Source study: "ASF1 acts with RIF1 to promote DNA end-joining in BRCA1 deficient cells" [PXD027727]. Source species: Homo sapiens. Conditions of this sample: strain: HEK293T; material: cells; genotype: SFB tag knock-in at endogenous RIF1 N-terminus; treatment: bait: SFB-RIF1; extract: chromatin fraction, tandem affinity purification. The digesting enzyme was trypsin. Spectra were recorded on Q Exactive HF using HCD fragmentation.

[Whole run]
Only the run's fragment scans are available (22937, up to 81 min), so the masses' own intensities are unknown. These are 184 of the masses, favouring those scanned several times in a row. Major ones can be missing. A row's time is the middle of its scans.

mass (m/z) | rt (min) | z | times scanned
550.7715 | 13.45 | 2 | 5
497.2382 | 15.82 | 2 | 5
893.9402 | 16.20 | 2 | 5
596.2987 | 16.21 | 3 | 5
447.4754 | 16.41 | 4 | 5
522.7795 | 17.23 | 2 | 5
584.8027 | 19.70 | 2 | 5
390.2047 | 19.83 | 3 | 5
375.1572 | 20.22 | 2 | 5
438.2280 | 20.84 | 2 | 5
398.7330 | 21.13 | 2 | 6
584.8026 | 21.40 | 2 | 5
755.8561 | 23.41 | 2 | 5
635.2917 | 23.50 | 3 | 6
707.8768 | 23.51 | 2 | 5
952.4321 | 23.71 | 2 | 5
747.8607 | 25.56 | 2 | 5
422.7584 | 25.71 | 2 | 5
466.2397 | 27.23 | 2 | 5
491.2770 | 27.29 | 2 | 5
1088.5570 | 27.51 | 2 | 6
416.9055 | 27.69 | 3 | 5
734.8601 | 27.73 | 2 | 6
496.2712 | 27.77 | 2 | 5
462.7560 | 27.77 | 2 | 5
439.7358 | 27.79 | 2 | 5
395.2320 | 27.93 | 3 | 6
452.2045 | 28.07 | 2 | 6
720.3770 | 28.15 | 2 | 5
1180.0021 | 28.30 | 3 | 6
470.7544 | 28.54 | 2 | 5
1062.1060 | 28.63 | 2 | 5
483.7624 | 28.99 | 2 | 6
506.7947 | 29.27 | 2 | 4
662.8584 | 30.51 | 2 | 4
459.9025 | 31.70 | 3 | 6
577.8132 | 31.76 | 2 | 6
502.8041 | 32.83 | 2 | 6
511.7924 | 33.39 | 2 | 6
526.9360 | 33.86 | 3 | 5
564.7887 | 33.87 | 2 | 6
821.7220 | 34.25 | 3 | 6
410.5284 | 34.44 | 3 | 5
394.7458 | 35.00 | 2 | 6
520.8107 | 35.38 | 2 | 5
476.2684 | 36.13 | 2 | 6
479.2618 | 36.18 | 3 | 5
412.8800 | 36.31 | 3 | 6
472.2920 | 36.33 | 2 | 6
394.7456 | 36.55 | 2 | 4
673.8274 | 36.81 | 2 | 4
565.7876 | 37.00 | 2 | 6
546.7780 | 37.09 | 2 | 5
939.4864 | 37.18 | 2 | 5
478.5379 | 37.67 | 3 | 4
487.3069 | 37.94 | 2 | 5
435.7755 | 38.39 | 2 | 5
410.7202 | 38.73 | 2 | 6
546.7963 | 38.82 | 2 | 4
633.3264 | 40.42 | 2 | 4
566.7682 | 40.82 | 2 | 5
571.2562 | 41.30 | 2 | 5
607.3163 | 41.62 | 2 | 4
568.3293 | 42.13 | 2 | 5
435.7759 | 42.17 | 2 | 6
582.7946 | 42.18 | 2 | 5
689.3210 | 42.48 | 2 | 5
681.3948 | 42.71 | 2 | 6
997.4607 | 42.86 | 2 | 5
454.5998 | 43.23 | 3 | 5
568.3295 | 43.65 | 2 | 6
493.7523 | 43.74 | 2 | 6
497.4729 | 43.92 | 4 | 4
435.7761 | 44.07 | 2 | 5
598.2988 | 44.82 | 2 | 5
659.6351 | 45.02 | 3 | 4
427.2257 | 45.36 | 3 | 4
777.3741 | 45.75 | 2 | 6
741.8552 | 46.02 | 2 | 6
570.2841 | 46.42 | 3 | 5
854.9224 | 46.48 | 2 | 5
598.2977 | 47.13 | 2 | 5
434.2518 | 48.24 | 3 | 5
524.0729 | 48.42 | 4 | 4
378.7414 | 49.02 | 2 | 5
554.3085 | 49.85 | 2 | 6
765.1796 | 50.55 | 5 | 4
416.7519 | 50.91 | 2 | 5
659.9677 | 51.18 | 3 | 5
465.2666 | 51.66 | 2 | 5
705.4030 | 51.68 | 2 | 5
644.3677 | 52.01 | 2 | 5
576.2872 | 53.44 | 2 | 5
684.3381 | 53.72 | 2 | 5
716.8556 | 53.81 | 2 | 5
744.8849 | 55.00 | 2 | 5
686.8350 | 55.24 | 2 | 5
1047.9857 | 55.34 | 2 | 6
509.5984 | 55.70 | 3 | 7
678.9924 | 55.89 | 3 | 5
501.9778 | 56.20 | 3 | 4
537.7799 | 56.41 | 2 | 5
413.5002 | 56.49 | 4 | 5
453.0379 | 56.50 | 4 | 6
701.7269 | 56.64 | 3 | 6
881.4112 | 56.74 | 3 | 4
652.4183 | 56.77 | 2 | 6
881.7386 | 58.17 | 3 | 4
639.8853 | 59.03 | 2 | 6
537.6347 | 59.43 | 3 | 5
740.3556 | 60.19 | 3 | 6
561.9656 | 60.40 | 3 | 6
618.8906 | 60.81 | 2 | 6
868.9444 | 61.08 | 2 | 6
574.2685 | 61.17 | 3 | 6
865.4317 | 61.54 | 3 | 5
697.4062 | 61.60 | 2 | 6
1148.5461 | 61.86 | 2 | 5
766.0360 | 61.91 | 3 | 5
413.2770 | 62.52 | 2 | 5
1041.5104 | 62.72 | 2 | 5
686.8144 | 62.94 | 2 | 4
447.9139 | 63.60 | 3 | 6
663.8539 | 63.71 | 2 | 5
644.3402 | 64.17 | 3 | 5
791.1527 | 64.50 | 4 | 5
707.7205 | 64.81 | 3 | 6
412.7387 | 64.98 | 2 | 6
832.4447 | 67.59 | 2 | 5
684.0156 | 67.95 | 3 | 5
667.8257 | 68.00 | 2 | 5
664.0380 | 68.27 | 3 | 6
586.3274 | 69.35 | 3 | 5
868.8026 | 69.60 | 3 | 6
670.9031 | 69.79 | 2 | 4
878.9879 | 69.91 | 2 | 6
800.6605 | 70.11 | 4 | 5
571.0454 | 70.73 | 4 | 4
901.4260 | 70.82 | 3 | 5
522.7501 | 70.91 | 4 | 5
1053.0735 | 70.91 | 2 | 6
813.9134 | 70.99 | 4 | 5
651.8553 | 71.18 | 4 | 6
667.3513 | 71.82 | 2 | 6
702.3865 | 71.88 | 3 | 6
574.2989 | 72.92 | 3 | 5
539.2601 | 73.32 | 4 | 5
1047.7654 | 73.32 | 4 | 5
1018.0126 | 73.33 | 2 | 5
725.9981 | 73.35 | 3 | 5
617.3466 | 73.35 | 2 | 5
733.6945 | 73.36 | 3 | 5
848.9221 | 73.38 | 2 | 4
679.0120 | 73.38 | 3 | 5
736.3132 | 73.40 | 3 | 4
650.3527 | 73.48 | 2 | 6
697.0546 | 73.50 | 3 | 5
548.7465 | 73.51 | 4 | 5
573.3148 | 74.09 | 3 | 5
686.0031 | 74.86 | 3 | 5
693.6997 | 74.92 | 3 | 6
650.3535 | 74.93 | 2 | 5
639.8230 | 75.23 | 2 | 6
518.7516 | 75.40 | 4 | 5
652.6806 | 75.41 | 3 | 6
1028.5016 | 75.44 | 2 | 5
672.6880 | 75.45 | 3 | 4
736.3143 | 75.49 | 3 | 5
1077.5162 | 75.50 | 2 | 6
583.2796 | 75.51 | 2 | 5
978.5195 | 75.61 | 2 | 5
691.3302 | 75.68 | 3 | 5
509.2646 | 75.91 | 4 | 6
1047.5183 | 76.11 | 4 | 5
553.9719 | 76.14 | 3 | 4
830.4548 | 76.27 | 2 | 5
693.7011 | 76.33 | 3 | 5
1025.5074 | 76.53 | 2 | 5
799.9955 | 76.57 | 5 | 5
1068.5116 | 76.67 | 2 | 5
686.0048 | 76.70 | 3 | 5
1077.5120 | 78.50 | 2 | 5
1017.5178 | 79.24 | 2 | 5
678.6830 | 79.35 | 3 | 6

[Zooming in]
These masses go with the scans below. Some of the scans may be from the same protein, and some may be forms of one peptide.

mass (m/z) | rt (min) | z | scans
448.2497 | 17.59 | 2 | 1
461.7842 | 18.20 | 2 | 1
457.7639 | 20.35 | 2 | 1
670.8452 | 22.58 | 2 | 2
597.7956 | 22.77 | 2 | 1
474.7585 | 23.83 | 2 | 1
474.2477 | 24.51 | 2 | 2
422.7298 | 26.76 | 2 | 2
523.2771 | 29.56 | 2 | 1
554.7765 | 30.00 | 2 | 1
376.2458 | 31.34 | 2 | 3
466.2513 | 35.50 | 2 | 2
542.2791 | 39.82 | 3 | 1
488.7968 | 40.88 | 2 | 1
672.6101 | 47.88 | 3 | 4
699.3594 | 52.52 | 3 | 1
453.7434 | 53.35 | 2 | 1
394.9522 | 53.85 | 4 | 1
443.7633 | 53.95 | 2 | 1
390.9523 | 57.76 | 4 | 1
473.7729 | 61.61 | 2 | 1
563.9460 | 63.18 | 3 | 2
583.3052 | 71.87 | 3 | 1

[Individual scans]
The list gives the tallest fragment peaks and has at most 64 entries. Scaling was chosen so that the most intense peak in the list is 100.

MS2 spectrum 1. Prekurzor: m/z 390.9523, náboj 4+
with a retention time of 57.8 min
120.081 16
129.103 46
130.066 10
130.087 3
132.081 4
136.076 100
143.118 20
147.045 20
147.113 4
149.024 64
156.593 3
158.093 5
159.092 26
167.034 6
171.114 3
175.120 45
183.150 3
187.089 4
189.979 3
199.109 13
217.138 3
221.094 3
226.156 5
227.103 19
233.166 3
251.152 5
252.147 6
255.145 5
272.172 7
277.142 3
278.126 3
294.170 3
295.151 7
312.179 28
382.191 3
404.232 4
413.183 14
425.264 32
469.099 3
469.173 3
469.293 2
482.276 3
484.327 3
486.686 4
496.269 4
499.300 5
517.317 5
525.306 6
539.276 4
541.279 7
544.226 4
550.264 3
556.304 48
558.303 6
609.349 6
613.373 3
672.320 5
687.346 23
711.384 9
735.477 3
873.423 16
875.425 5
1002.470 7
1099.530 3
Assignments:
m/z 175.120: y1
m/z 312.179: y2
m/z 156.593: y2²⁺
m/z 425.264: y3
m/z 556.304: y4
m/z 687.346: y5
m/z 873.423: y6
m/z 1002.470: y7
m/z 1099.530: y8
m/z 550.264: y8²⁺
m/z 221.094: b2
m/z 158.093: y1-NH3
m/z 294.170: y2-H2O
m/z 295.151: y2-NH3
m/z 539.276: y4-NH3
m/z 143.118: internal GI-CO
m/z 171.114: internal GI
m/z 199.109: internal PE-CO
m/z 226.156: internal KP
m/z 227.103: internal PE
m/z 251.152: internal IH
m/z 382.191: internal MIH
m/z 413.183: internal PEW
m/z 541.279: internal KPEW
m/z 544.226: internal PEWM
m/z 136.076: imm. Y
m/z 159.092: imm. W
Matches:
- YGIKPEWMMIHR 99%

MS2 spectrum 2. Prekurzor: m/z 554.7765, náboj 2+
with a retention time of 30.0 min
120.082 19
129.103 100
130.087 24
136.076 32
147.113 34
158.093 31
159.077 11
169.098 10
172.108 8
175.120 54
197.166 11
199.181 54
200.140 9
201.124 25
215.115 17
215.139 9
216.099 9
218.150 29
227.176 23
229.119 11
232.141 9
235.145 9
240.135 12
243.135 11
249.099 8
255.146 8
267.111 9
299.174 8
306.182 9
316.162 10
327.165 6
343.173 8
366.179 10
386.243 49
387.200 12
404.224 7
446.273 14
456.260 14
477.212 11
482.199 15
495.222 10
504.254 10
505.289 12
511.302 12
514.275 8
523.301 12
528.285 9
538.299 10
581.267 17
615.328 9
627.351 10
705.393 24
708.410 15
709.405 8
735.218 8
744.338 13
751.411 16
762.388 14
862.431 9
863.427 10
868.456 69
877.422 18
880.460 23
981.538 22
Assignments:
m/z 147.113: y1
m/z 218.150: y2
m/z 528.285: y4
m/z 627.351: y5
m/z 504.254: y9²⁺
m/z 159.077: b2
m/z 216.099: b3
m/z 482.199: b5
m/z 581.267: b6
m/z 744.338: b7
m/z 129.103: y1-H2O
m/z 130.087: y1-NH3
m/z 200.140: y2-H2O
m/z 201.124: y2-NH3
m/z 366.179: internal EHV
m/z 120.082: imm. F
m/z 136.076: imm. Y
Matches:
- TGGEHVYFAK 99%
Probable co-eluting peptide: LLEVEHPAAK [z=2] - b2 227.176, y4 386.243, y5 523.301, y7 751.411, y8 880.460

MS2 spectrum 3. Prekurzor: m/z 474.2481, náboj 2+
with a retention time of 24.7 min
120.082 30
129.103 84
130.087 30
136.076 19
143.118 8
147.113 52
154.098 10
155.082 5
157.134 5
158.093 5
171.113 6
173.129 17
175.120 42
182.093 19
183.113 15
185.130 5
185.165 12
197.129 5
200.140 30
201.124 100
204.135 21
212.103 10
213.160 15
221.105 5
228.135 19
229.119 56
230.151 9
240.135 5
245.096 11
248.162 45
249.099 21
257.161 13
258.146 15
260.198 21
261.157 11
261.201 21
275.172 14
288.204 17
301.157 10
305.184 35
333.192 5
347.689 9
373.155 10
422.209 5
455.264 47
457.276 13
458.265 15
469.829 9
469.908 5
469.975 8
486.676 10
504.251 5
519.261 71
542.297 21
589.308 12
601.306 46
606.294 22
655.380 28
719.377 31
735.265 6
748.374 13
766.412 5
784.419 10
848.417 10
Assignments:
m/z 147.113: y1
m/z 275.172: y2
m/z 422.209: y3
m/z 519.261: y4
m/z 606.294: y5
m/z 719.377: y6
m/z 848.417: y7
m/z 229.119: b2
m/z 129.103: y1-H2O
m/z 130.087: y1-NH3
m/z 257.161: y2-H2O
m/z 258.146: y2-NH3
m/z 455.264: y4-CH4SO
m/z 542.297: y5-CH4SO
m/z 655.380: y6-CH4SO
m/z 784.419: y7-CH4SO
m/z 201.124: a2
m/z 373.155: internal PM(ox)Q
Matches:
- VELSPM(ox)QK 99%

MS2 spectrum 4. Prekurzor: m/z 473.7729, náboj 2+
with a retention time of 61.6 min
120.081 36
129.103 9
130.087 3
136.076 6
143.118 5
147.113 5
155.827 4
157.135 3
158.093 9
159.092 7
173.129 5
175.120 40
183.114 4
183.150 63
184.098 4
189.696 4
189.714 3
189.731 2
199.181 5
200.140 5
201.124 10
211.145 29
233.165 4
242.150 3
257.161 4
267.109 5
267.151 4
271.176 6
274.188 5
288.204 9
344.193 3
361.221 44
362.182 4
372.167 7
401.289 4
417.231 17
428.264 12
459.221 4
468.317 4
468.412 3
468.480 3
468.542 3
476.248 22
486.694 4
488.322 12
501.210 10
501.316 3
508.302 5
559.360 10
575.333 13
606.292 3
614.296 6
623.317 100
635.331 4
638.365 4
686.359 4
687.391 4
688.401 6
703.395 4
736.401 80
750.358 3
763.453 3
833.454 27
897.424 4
Assignments:
m/z 175.120: y1
m/z 274.188: y2
m/z 361.221: y3
m/z 476.248: y4
m/z 623.317: y5
m/z 736.401: y6
m/z 833.454: y7
m/z 417.231: y7²⁺
m/z 211.145: b2
m/z 158.093: y1-NH3
m/z 257.161: y2-NH3
m/z 344.193: y3-NH3
m/z 459.221: y4-NH3
m/z 606.292: y5-NH3
m/z 183.150: a2
m/z 120.081: imm. F
Matches:
- LPLFDSVR 99%

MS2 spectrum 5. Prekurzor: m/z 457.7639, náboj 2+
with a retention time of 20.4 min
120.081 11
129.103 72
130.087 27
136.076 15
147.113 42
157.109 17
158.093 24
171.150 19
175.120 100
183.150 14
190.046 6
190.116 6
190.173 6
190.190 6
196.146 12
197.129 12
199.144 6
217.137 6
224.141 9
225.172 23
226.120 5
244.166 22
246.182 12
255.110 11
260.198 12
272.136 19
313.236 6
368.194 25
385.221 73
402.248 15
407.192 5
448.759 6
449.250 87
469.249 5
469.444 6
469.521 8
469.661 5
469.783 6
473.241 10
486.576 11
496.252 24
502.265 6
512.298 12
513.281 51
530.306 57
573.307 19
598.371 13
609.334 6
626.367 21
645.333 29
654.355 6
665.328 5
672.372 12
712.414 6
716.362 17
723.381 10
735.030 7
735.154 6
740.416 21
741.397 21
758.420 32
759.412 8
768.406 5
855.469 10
Assignments:
m/z 175.120: y1
m/z 402.248: y3
m/z 530.306: y4
m/z 645.333: y5
m/z 758.420: y6
m/z 385.221: b3
m/z 513.281: b4
m/z 626.367: b5
m/z 157.109: y1-H2O
m/z 158.093: y1-NH3
m/z 272.136: y2-NH3
m/z 512.298: y4-H2O
m/z 741.397: y6-NH3
m/z 368.194: b3-NH3
m/z 496.252: b4-NH3
m/z 609.334: b5-NH3
m/z 723.381: b6-NH3
m/z 598.371: a5
m/z 448.759: precursor-H2O²⁺
m/z 449.250: precursor-NH3²⁺
Matches:
- RIDQLNR 90%

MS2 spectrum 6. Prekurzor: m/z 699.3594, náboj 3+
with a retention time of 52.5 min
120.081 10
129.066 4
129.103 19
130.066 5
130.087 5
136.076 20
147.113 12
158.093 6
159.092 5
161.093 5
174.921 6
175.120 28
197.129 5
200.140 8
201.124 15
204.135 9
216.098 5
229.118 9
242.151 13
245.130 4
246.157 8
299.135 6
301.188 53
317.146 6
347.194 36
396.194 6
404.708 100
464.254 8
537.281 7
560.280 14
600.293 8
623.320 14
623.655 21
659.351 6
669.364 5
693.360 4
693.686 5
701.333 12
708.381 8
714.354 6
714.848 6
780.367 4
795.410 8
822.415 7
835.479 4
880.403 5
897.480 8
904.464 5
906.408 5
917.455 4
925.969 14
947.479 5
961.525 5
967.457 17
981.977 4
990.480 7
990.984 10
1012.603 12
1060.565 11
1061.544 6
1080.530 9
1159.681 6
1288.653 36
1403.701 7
Assignments:
m/z 175.120: y1
m/z 537.281: y4
m/z 347.194: y5²⁺
m/z 404.708: y6²⁺
m/z 600.293: y9²⁺
m/z 714.354: y11²⁺
m/z 623.320: y15³⁺
m/z 229.118: b2
m/z 669.364: b6
m/z 897.480: b8
m/z 1288.653: b11
m/z 1403.701: b12
m/z 158.093: y1-NH3
m/z 396.194: y6-NH3²⁺
m/z 906.408: y7-NH3
m/z 925.969: y15-NH3²⁺
m/z 990.480: y16-NH3²⁺
m/z 201.124: a2
m/z 693.360: precursor-H2O³⁺
m/z 693.686: precursor-NH3³⁺
m/z 216.098: internal NT
m/z 120.081: imm. F
m/z 136.076: imm. Y
m/z 623.655: y15³⁺ 13C
m/z 990.984: y16-NH3²⁺ 13C
Matches:
- VEGNLRVEYLDDRNTFR 90%
Probable co-eluting peptide: TSQLGDSPFYPGK [z=2] - y1 147.113, y2 204.135, y3 301.188, b3 317.146, y4 464.254, y7 795.410, y9 967.457

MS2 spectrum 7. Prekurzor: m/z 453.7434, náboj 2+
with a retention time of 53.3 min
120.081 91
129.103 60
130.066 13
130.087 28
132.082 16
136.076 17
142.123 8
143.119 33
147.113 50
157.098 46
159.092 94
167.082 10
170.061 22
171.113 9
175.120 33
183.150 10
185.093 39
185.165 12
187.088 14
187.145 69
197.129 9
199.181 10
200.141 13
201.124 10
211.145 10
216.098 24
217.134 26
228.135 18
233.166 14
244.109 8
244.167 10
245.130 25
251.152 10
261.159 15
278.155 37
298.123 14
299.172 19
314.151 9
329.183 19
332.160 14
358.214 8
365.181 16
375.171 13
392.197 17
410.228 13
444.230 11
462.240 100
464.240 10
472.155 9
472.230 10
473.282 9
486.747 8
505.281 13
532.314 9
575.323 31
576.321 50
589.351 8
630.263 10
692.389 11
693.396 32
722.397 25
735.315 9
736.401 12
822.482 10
Assignments:
m/z 147.113: y1
m/z 278.155: y2
m/z 462.240: y4
m/z 575.323: y5
m/z 722.397: y6
m/z 410.228: y7²⁺
m/z 185.093: b2
m/z 332.160: b3
m/z 129.103: y1-H2O
m/z 130.087: y1-NH3
m/z 444.230: y4-H2O
m/z 167.082: b2-H2O
m/z 314.151: b3-H2O
m/z 157.098: a2
m/z 358.214: internal PFL
m/z 120.081: imm. F
Matches:
- SPFLPSMK 99%

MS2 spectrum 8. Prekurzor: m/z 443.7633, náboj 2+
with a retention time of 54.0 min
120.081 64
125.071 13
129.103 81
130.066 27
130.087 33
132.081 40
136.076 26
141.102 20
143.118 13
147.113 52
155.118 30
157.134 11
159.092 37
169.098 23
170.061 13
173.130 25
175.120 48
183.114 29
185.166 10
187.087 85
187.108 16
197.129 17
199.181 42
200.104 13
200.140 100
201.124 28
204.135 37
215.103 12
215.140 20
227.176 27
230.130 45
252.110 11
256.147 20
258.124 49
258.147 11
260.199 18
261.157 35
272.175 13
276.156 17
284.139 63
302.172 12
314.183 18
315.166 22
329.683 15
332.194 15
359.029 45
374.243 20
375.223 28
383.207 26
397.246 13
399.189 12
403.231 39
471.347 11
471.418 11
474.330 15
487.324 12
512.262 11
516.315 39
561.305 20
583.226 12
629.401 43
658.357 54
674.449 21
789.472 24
Assignments:
m/z 147.113: y1
m/z 204.135: y2
m/z 332.194: y3
m/z 403.231: y4
m/z 516.315: y5
m/z 629.401: y6
m/z 258.124: b2
m/z 129.103: y1-H2O
m/z 130.087: y1-NH3
m/z 187.108: y2-NH3
m/z 314.183: y3-H2O
m/z 315.166: y3-NH3
m/z 230.130: a2
m/z 159.092: imm. W
Matches:
- AWLLAQGK 99%

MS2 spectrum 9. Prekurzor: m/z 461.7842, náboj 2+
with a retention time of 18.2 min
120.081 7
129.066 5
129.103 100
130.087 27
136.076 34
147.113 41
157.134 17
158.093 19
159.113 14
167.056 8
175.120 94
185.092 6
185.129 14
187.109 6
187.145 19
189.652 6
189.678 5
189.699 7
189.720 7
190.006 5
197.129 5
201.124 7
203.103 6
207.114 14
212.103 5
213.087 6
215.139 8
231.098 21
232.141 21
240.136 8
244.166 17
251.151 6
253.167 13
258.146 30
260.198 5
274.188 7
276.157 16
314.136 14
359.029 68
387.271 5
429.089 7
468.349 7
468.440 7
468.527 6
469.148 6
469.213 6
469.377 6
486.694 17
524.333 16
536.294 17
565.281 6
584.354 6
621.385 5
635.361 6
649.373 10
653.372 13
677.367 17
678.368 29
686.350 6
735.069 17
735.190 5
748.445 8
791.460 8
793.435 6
Assignments:
m/z 175.120: y1
m/z 274.188: y2
m/z 387.271: y3
m/z 524.333: y4
m/z 653.372: y5
m/z 536.294: b4
m/z 649.373: b5
m/z 748.445: b6
m/z 158.093: y1-NH3
m/z 635.361: y5-H2O
m/z 791.460: y6-H2O
m/z 253.167: b2-NH3
m/z 621.385: a5
Matches:
- LREHLVR 99%

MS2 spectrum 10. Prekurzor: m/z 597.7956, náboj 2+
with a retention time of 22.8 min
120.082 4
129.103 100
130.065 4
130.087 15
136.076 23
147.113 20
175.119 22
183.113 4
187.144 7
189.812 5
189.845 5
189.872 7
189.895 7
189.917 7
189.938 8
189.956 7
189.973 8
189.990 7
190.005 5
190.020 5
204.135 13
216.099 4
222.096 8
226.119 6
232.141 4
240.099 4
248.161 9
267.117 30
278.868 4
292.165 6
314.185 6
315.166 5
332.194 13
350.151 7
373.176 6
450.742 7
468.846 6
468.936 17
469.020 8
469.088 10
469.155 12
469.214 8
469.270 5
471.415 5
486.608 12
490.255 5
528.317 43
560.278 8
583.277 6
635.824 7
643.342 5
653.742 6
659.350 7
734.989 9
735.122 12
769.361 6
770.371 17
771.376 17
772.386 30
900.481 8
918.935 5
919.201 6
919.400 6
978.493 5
Assignments:
m/z 147.113: y1
m/z 204.135: y2
m/z 332.194: y3
m/z 528.317: y5
m/z 643.342: y6
m/z 772.386: y7
m/z 900.481: y8
m/z 450.742: y8²⁺
m/z 129.103: y1-H2O
m/z 130.087: y1-NH3
m/z 314.185: y3-H2O
m/z 315.166: y3-NH3
m/z 267.117: a2
m/z 136.076: imm. Y
Matches:
- MYKEDPVQGK 99%

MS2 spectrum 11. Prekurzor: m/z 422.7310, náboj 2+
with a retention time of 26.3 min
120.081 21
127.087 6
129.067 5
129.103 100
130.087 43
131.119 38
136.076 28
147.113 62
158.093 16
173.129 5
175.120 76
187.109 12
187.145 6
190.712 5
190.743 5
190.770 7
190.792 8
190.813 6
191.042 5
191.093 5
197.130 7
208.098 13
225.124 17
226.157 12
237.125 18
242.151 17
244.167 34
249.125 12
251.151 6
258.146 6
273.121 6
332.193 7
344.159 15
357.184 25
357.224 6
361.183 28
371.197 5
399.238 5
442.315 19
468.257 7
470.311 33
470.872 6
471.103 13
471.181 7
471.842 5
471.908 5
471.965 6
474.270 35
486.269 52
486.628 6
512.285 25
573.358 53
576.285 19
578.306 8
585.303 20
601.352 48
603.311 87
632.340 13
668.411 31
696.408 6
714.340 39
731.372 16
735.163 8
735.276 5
Assignments:
m/z 175.120: y1
m/z 361.183: y3
m/z 474.270: y4
m/z 603.311: y5
m/z 731.372: y6
m/z 242.151: b2
m/z 371.197: b3
m/z 158.093: y1-NH3
m/z 273.121: y2-NH3
m/z 344.159: y3-NH3
m/z 585.303: y5-H2O
m/z 714.340: y6-NH3
m/z 357.184: y6-H2O²⁺
m/z 225.124: b2-NH3
Matches:
- LQELADR 99%

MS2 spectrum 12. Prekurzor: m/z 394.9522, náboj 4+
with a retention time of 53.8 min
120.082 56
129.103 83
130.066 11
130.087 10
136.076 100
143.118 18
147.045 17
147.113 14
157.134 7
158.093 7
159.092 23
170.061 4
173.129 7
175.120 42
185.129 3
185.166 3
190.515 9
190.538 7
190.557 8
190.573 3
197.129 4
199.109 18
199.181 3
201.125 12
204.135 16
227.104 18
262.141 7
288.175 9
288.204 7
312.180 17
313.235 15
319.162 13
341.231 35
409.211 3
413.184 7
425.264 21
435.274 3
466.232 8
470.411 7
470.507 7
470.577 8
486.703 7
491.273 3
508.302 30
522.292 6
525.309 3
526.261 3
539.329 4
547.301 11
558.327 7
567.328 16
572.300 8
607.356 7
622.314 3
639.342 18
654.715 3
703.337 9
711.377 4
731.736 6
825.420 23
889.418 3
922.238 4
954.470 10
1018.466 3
Relative to scan 1, this peptide measures about 16.00 Da heavier. The peaks in common include that scan's y1, y2 and y3. Shifted by that mass: that scan's y4 to 572.300, y5 to 703.337, y6 to 889.418, y7 to 1018.466.
Assignments:
m/z 175.120: y1
m/z 312.180: y2
m/z 425.264: y3
m/z 572.300: y4
m/z 703.337: y5
m/z 889.418: y6
m/z 1018.466: y7
m/z 622.314: y9²⁺
m/z 158.093: y1-NH3
m/z 508.302: y4-CH4SO
m/z 639.342: y5-CH4SO
m/z 825.420: y6-CH4SO
m/z 954.470: y7-CH4SO
m/z 413.184: internal PEW
m/z 136.076: imm. Y
m/z 159.092: imm. W
Matches:
- YGIKPEWMM(ox)IHR 98%

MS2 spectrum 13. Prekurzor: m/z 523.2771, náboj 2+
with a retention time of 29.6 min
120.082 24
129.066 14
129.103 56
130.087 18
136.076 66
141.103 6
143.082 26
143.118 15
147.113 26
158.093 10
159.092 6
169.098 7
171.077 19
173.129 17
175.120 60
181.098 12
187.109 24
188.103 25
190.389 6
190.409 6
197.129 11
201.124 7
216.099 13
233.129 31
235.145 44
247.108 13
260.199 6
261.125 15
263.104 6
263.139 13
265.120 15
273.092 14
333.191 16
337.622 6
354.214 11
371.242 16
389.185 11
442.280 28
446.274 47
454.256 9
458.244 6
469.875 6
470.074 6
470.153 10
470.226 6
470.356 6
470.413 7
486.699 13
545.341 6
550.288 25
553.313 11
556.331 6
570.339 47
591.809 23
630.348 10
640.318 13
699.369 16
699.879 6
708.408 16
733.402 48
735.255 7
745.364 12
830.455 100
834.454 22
Assignments:
m/z 175.120: y1
m/z 371.242: y3
m/z 442.280: y4
m/z 570.339: y5
m/z 733.402: y6
m/z 830.455: y7
m/z 216.099: b2
m/z 158.093: y1-NH3
m/z 354.214: y3-NH3
m/z 553.313: y5-NH3
m/z 188.103: a2
m/z 389.185: internal PYQ
m/z 136.076: imm. Y
Matches:
- NTPYQAPVR 99%

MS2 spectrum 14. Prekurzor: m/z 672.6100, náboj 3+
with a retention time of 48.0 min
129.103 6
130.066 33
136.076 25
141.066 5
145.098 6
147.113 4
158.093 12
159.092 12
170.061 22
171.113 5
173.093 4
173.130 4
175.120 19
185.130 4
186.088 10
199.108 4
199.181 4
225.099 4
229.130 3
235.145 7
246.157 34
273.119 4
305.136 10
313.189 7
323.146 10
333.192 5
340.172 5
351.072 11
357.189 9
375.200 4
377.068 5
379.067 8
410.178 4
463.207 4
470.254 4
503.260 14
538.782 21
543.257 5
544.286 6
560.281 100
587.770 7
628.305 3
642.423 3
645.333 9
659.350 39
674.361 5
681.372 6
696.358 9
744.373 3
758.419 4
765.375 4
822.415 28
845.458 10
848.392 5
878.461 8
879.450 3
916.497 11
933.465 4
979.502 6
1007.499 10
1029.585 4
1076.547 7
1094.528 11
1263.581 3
Assignments: none
Matches: unknown

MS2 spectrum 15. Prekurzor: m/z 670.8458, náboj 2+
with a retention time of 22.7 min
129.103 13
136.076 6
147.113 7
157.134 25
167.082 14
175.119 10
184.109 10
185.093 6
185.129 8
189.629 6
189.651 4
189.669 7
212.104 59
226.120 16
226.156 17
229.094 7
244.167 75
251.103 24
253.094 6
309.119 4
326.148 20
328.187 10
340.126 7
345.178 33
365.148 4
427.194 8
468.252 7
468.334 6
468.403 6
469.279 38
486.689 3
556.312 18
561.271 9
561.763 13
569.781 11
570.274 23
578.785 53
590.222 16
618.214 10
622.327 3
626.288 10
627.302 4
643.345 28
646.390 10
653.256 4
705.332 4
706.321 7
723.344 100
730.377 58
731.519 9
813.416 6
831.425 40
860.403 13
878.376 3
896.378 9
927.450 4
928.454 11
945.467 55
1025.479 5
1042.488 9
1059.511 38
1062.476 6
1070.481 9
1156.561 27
Assignments:
m/z 147.113: y1
m/z 244.167: y2
m/z 469.279: y4
m/z 556.312: y5
m/z 643.345: y6
m/z 730.377: y7
m/z 831.425: y8
m/z 945.467: y9
m/z 1059.511: y10
m/z 1156.561: y11
m/z 578.785: y11²⁺
m/z 185.129: b2
m/z 129.103: y1-H2O
m/z 226.156: y2-H2O
m/z 813.416: y8-H2O
m/z 927.450: y9-H2O
m/z 1042.488: y10-NH3
m/z 569.781: y11-H2O²⁺
m/z 570.274: y11-NH3²⁺
m/z 157.134: a2
m/z 167.082: internal SP-H2O
m/z 184.109: internal PN-CO
m/z 185.093: internal SP
m/z 212.104: internal PN
m/z 226.120: internal PQ
m/z 229.094: internal NN
m/z 326.148: internal PNN
m/z 427.194: internal PNNT
Matches:
- ALPNNTSSSPQPK 99%

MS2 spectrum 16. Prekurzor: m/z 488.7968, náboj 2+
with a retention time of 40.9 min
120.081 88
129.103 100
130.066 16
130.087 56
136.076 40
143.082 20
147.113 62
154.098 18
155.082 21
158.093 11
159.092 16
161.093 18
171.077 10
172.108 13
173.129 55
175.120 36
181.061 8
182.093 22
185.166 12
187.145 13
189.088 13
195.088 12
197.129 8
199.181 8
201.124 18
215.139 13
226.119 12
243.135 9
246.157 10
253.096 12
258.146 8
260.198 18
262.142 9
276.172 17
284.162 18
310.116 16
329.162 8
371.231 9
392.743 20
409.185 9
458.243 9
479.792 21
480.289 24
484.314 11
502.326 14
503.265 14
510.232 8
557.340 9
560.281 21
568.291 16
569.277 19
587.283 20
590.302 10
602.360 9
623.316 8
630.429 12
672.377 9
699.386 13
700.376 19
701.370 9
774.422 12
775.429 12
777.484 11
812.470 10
Assignments:
m/z 147.113: y1
m/z 260.198: y2
m/z 502.326: y4
m/z 777.484: y6
m/z 129.103: y1-H2O
m/z 130.087: y1-NH3
m/z 484.314: y4-H2O
m/z 182.093: b2-H2O
m/z 329.162: b3-H2O
m/z 458.243: b4-NH3
m/z 587.283: b5-NH3
m/z 699.386: b6-H2O
m/z 700.376: b6-NH3
m/z 812.470: b7-H2O
m/z 172.108: a2
m/z 479.792: precursor-H2O²⁺
m/z 480.289: precursor-NH3²⁺
m/z 371.231: internal KEL
m/z 120.081: imm. F
Matches:
- QAFKELLK 99%

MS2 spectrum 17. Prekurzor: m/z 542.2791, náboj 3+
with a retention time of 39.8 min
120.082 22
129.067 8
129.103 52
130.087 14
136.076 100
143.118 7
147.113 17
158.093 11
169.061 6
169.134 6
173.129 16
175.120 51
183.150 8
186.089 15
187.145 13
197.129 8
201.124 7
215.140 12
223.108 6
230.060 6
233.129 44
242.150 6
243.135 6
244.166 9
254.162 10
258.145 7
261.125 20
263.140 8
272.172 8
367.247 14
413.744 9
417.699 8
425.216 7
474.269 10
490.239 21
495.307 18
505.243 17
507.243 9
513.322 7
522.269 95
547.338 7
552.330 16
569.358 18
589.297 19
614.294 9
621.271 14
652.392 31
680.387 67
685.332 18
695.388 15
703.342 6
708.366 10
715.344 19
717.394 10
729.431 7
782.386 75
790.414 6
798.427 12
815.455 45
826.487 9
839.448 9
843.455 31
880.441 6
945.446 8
Assignments:
m/z 175.120: y1
m/z 425.216: y3
m/z 522.269: y4
m/z 685.332: y5
m/z 782.386: y6
m/z 945.446: y7
m/z 254.162: b2
m/z 367.247: b3
m/z 495.307: b4
m/z 552.330: b5
m/z 680.387: b6
m/z 843.455: b7
m/z 158.093: y1-NH3
m/z 505.243: y4-NH3
m/z 652.392: a6
m/z 815.455: a7
m/z 186.089: internal QG
m/z 233.129: internal YP-CO
m/z 242.150: internal IQ
m/z 261.125: internal YP
m/z 136.076: imm. Y
Matches:
- RPIQGQYPYPYSR 99%

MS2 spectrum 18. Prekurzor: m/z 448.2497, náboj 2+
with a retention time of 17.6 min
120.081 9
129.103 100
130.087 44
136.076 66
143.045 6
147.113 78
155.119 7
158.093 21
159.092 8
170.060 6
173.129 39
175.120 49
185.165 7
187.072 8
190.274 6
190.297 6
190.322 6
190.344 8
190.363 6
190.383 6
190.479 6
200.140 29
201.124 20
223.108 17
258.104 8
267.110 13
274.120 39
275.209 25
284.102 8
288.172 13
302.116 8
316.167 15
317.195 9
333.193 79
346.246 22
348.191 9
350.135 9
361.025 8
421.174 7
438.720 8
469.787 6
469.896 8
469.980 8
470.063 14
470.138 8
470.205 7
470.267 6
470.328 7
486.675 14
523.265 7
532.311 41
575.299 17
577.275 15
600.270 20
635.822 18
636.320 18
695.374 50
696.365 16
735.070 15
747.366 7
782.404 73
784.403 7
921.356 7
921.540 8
Assignments:
m/z 147.113: y1
m/z 275.209: y2
m/z 346.246: y3
m/z 532.311: y5
m/z 695.374: y6
m/z 348.191: y6²⁺
m/z 782.404: y7
m/z 201.124: b2
m/z 129.103: y1-H2O
m/z 130.087: y1-NH3
m/z 173.129: a2
m/z 350.135: internal YGE
m/z 421.174: internal YGEA
m/z 136.076: imm. Y
Matches:
- LSYGEAKK 99%

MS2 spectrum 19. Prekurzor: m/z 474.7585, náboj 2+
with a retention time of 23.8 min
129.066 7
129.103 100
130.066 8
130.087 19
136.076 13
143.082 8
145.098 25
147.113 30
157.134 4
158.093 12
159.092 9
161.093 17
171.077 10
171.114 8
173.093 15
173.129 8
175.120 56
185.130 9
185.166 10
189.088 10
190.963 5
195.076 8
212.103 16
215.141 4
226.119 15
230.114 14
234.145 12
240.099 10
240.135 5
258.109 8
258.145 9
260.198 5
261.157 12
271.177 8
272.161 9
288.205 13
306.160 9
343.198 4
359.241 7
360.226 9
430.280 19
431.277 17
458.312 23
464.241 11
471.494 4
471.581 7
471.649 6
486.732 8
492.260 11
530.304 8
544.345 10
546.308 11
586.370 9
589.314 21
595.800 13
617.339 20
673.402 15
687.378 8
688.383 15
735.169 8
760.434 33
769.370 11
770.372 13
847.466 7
Assignments:
m/z 175.120: y1
m/z 288.205: y2
m/z 458.312: y4
m/z 586.370: y5
m/z 673.402: y6
m/z 760.434: y7
m/z 847.466: y8
m/z 189.088: b2
m/z 158.093: y1-NH3
m/z 271.177: y2-NH3
m/z 171.077: b2-H2O
m/z 258.109: b3-H2O
m/z 161.093: a2
Matches:
- TSSSQGIIR 99%

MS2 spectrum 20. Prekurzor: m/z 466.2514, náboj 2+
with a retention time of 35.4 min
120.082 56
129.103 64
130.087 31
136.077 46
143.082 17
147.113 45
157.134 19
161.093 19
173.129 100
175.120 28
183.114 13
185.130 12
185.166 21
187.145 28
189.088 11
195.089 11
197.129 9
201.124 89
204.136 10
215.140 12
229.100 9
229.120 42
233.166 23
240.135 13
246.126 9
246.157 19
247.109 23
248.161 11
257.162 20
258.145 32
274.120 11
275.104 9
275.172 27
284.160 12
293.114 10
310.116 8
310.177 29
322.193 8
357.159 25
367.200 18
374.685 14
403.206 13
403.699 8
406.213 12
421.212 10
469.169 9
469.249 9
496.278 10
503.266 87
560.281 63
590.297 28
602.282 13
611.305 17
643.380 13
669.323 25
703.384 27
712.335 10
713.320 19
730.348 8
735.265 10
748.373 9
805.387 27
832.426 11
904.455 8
Compared with scan 3, the neutral mass is about 15.99 Da lighter. Shared peaks include scan 3's b2, y1 and y2. Moved by the same mass: that scan's y3 to 406.213, y4 to 503.266, y5 to 590.297, y6 to 703.384, y7 to 832.426.
Assignments:
m/z 147.113: y1
m/z 275.172: y2
m/z 406.213: y3
m/z 503.266: y4
m/z 590.297: y5
m/z 703.384: y6
m/z 832.426: y7
m/z 229.120: b2
m/z 129.103: y1-H2O
m/z 130.087: y1-NH3
m/z 257.162: y2-H2O
m/z 258.145: y2-NH3
m/z 201.124: a2
m/z 357.159: internal PMQ
Matches:
- VELSPMQK 99%

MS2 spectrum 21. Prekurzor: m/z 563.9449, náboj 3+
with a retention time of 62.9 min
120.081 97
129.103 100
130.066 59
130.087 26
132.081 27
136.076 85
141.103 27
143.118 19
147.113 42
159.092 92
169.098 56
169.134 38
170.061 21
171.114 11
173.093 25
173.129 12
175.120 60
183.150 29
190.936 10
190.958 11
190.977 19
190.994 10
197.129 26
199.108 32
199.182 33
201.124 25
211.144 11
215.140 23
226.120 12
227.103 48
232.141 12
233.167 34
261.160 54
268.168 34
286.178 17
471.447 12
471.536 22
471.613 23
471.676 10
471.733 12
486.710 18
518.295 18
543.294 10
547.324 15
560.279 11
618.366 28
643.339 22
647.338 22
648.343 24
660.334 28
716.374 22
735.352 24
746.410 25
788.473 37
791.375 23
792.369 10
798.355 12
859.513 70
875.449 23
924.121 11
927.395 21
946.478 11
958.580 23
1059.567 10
Assignments:
m/z 147.113: y1
m/z 518.295: y4
m/z 647.338: y5
m/z 746.410: y6
m/z 875.449: y7
m/z 946.478: y8
m/z 1059.567: y9
m/z 643.339: y11²⁺
m/z 129.103: y1-H2O
m/z 130.087: y1-NH3
m/z 159.092: imm. W
Matches:
- WSMPELAEVEENKK 99%

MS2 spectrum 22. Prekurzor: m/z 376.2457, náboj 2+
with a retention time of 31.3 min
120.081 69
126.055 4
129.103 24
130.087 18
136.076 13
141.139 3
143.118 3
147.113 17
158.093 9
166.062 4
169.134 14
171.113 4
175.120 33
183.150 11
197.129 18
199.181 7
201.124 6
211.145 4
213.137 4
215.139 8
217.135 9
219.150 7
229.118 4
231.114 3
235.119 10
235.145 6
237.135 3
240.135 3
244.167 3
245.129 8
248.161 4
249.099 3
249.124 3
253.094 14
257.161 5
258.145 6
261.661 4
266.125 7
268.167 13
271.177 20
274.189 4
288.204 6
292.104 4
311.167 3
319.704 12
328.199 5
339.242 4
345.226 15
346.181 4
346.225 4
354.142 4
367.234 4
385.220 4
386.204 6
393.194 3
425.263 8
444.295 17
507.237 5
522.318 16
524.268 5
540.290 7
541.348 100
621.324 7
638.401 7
Assignments:
m/z 175.120: y1
m/z 274.189: y2
m/z 345.226: y3
m/z 444.295: y4
m/z 541.348: y5
m/z 271.177: y5²⁺
m/z 638.401: y6
m/z 319.704: y6²⁺
m/z 211.145: b2
m/z 158.093: y1-NH3
m/z 257.161: y2-NH3
m/z 328.199: y3-NH3
m/z 183.150: a2
m/z 268.167: internal PVA
m/z 367.234: internal PVAV
Matches:
- IPPVAVR 98%

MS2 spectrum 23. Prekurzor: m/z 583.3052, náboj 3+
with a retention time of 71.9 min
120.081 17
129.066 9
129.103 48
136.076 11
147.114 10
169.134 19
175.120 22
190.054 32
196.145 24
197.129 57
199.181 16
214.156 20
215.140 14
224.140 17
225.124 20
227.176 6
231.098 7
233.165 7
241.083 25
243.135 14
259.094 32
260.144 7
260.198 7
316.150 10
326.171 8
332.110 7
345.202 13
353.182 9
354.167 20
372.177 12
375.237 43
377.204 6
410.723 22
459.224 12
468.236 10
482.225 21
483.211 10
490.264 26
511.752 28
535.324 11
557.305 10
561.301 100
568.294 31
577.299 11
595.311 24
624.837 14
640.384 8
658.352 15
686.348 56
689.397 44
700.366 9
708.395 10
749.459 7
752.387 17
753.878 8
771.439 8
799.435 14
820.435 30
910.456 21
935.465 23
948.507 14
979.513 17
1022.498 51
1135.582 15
Assignments:
m/z 175.120: y1
m/z 375.237: y3
m/z 490.264: y4
m/z 561.301: y5
m/z 689.397: y6
m/z 345.202: y6²⁺
m/z 820.435: y7
m/z 410.723: y7²⁺
m/z 935.465: y8
m/z 468.236: y8²⁺
m/z 1022.498: y9
m/z 511.752: y9²⁺
m/z 1135.582: y10
m/z 568.294: y10²⁺
m/z 624.837: y11²⁺
m/z 753.878: y13²⁺
m/z 224.140: b2-H2O
m/z 225.124: b2-NH3
m/z 353.182: b3-H2O
m/z 354.167: b3-NH3
m/z 482.225: b4-H2O
m/z 483.211: b4-NH3
m/z 595.311: b5-H2O
m/z 708.395: b6-H2O
m/z 910.456: b8-H2O
m/z 214.156: a2
m/z 577.299: precursor-H2O³⁺
m/z 199.181: internal LL-CO
m/z 215.140: internal LE-CO
m/z 227.176: internal LL
m/z 231.098: internal EE-CO
m/z 241.083: internal EE-H2O
m/z 243.135: internal LE
m/z 259.094: internal EE
m/z 260.144: internal MK
m/z 316.150: internal LSD
m/z 372.177: internal LEE
Matches:
- QLEELLSDMKADVTR 99%

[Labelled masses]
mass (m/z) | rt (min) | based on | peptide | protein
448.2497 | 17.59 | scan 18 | LSYGEAKK | ADAR
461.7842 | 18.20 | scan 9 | LREHLVR | SLTM
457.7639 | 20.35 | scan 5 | RIDQLNR | -
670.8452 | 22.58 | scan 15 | ALPNNTSSSPQPK | TP53
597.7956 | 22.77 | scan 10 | MYKEDPVQGK | CECR2
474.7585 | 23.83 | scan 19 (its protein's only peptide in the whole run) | TSSSQGIIR | CKAP2 (rests on one peptide)
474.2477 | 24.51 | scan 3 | VELSPM(ox)QK | CHD4 (or a close relative)
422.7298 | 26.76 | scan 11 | LQELADR | ORC5
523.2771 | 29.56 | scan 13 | NTPYQAPVR | NUP153
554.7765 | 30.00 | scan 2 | TGGEHVYFAK | THOC1
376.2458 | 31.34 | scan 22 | IPPVAVR | CHD4 (or a close relative)
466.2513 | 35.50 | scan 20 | VELSPMQK | CHD4 (or a close relative)
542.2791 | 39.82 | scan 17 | RPIQGQYPYPYSR | ARID1B
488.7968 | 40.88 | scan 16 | QAFKELLK | PRPF40A
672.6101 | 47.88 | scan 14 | unknown | -
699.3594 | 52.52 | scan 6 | VEGNLRVEYLDDRNTFR | TP53
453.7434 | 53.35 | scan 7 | SPFLPSMK | ARID1B
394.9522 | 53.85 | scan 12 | YGIKPEWMM(ox)IHR | CHD4 (or a close relative)
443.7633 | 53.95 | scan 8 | AWLLAQGK | CECR2
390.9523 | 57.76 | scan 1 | YGIKPEWMMIHR | CHD4 (or a close relative)
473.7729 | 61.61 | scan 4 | LPLFDSVR | INTS1
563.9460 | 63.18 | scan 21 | WSMPELAEVEENKK | CHD4
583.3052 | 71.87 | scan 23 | QLEELLSDMKADVTR | CHD4 (or a close relative)

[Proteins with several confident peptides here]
- Scans 1, 3, 12, 20, 21, 22 and 23: 5 peptides of Chromodomain-helicase-DNA-binding protein 4 (CHD4, Q14839). These scans cover residues 615-626, 976-983, 1516-1529, 1856-1870 and 1878-1884 of its 1912 residues. 4 of the peptides could also come from a close relative.
- Scans 6 and 15: 2 peptides of Cellular tumor antigen p53 (TP53, P04637). These scans cover residues 197-213 and 307-319 of its 393 residues.
- Scans 7 and 17: 2 peptides of AT-rich interactive domain-containing protein 1B (ARID1B, Q8NFD5). These scans cover residues 1487-1499 and 1642-1649 of its 2319 residues.
- Scans 8 and 10: 2 peptides of Chromatin remodeling regulator CECR2 (CECR2, Q9BXF3). These scans cover residues 164-173 and 402-409 of its 1484 residues.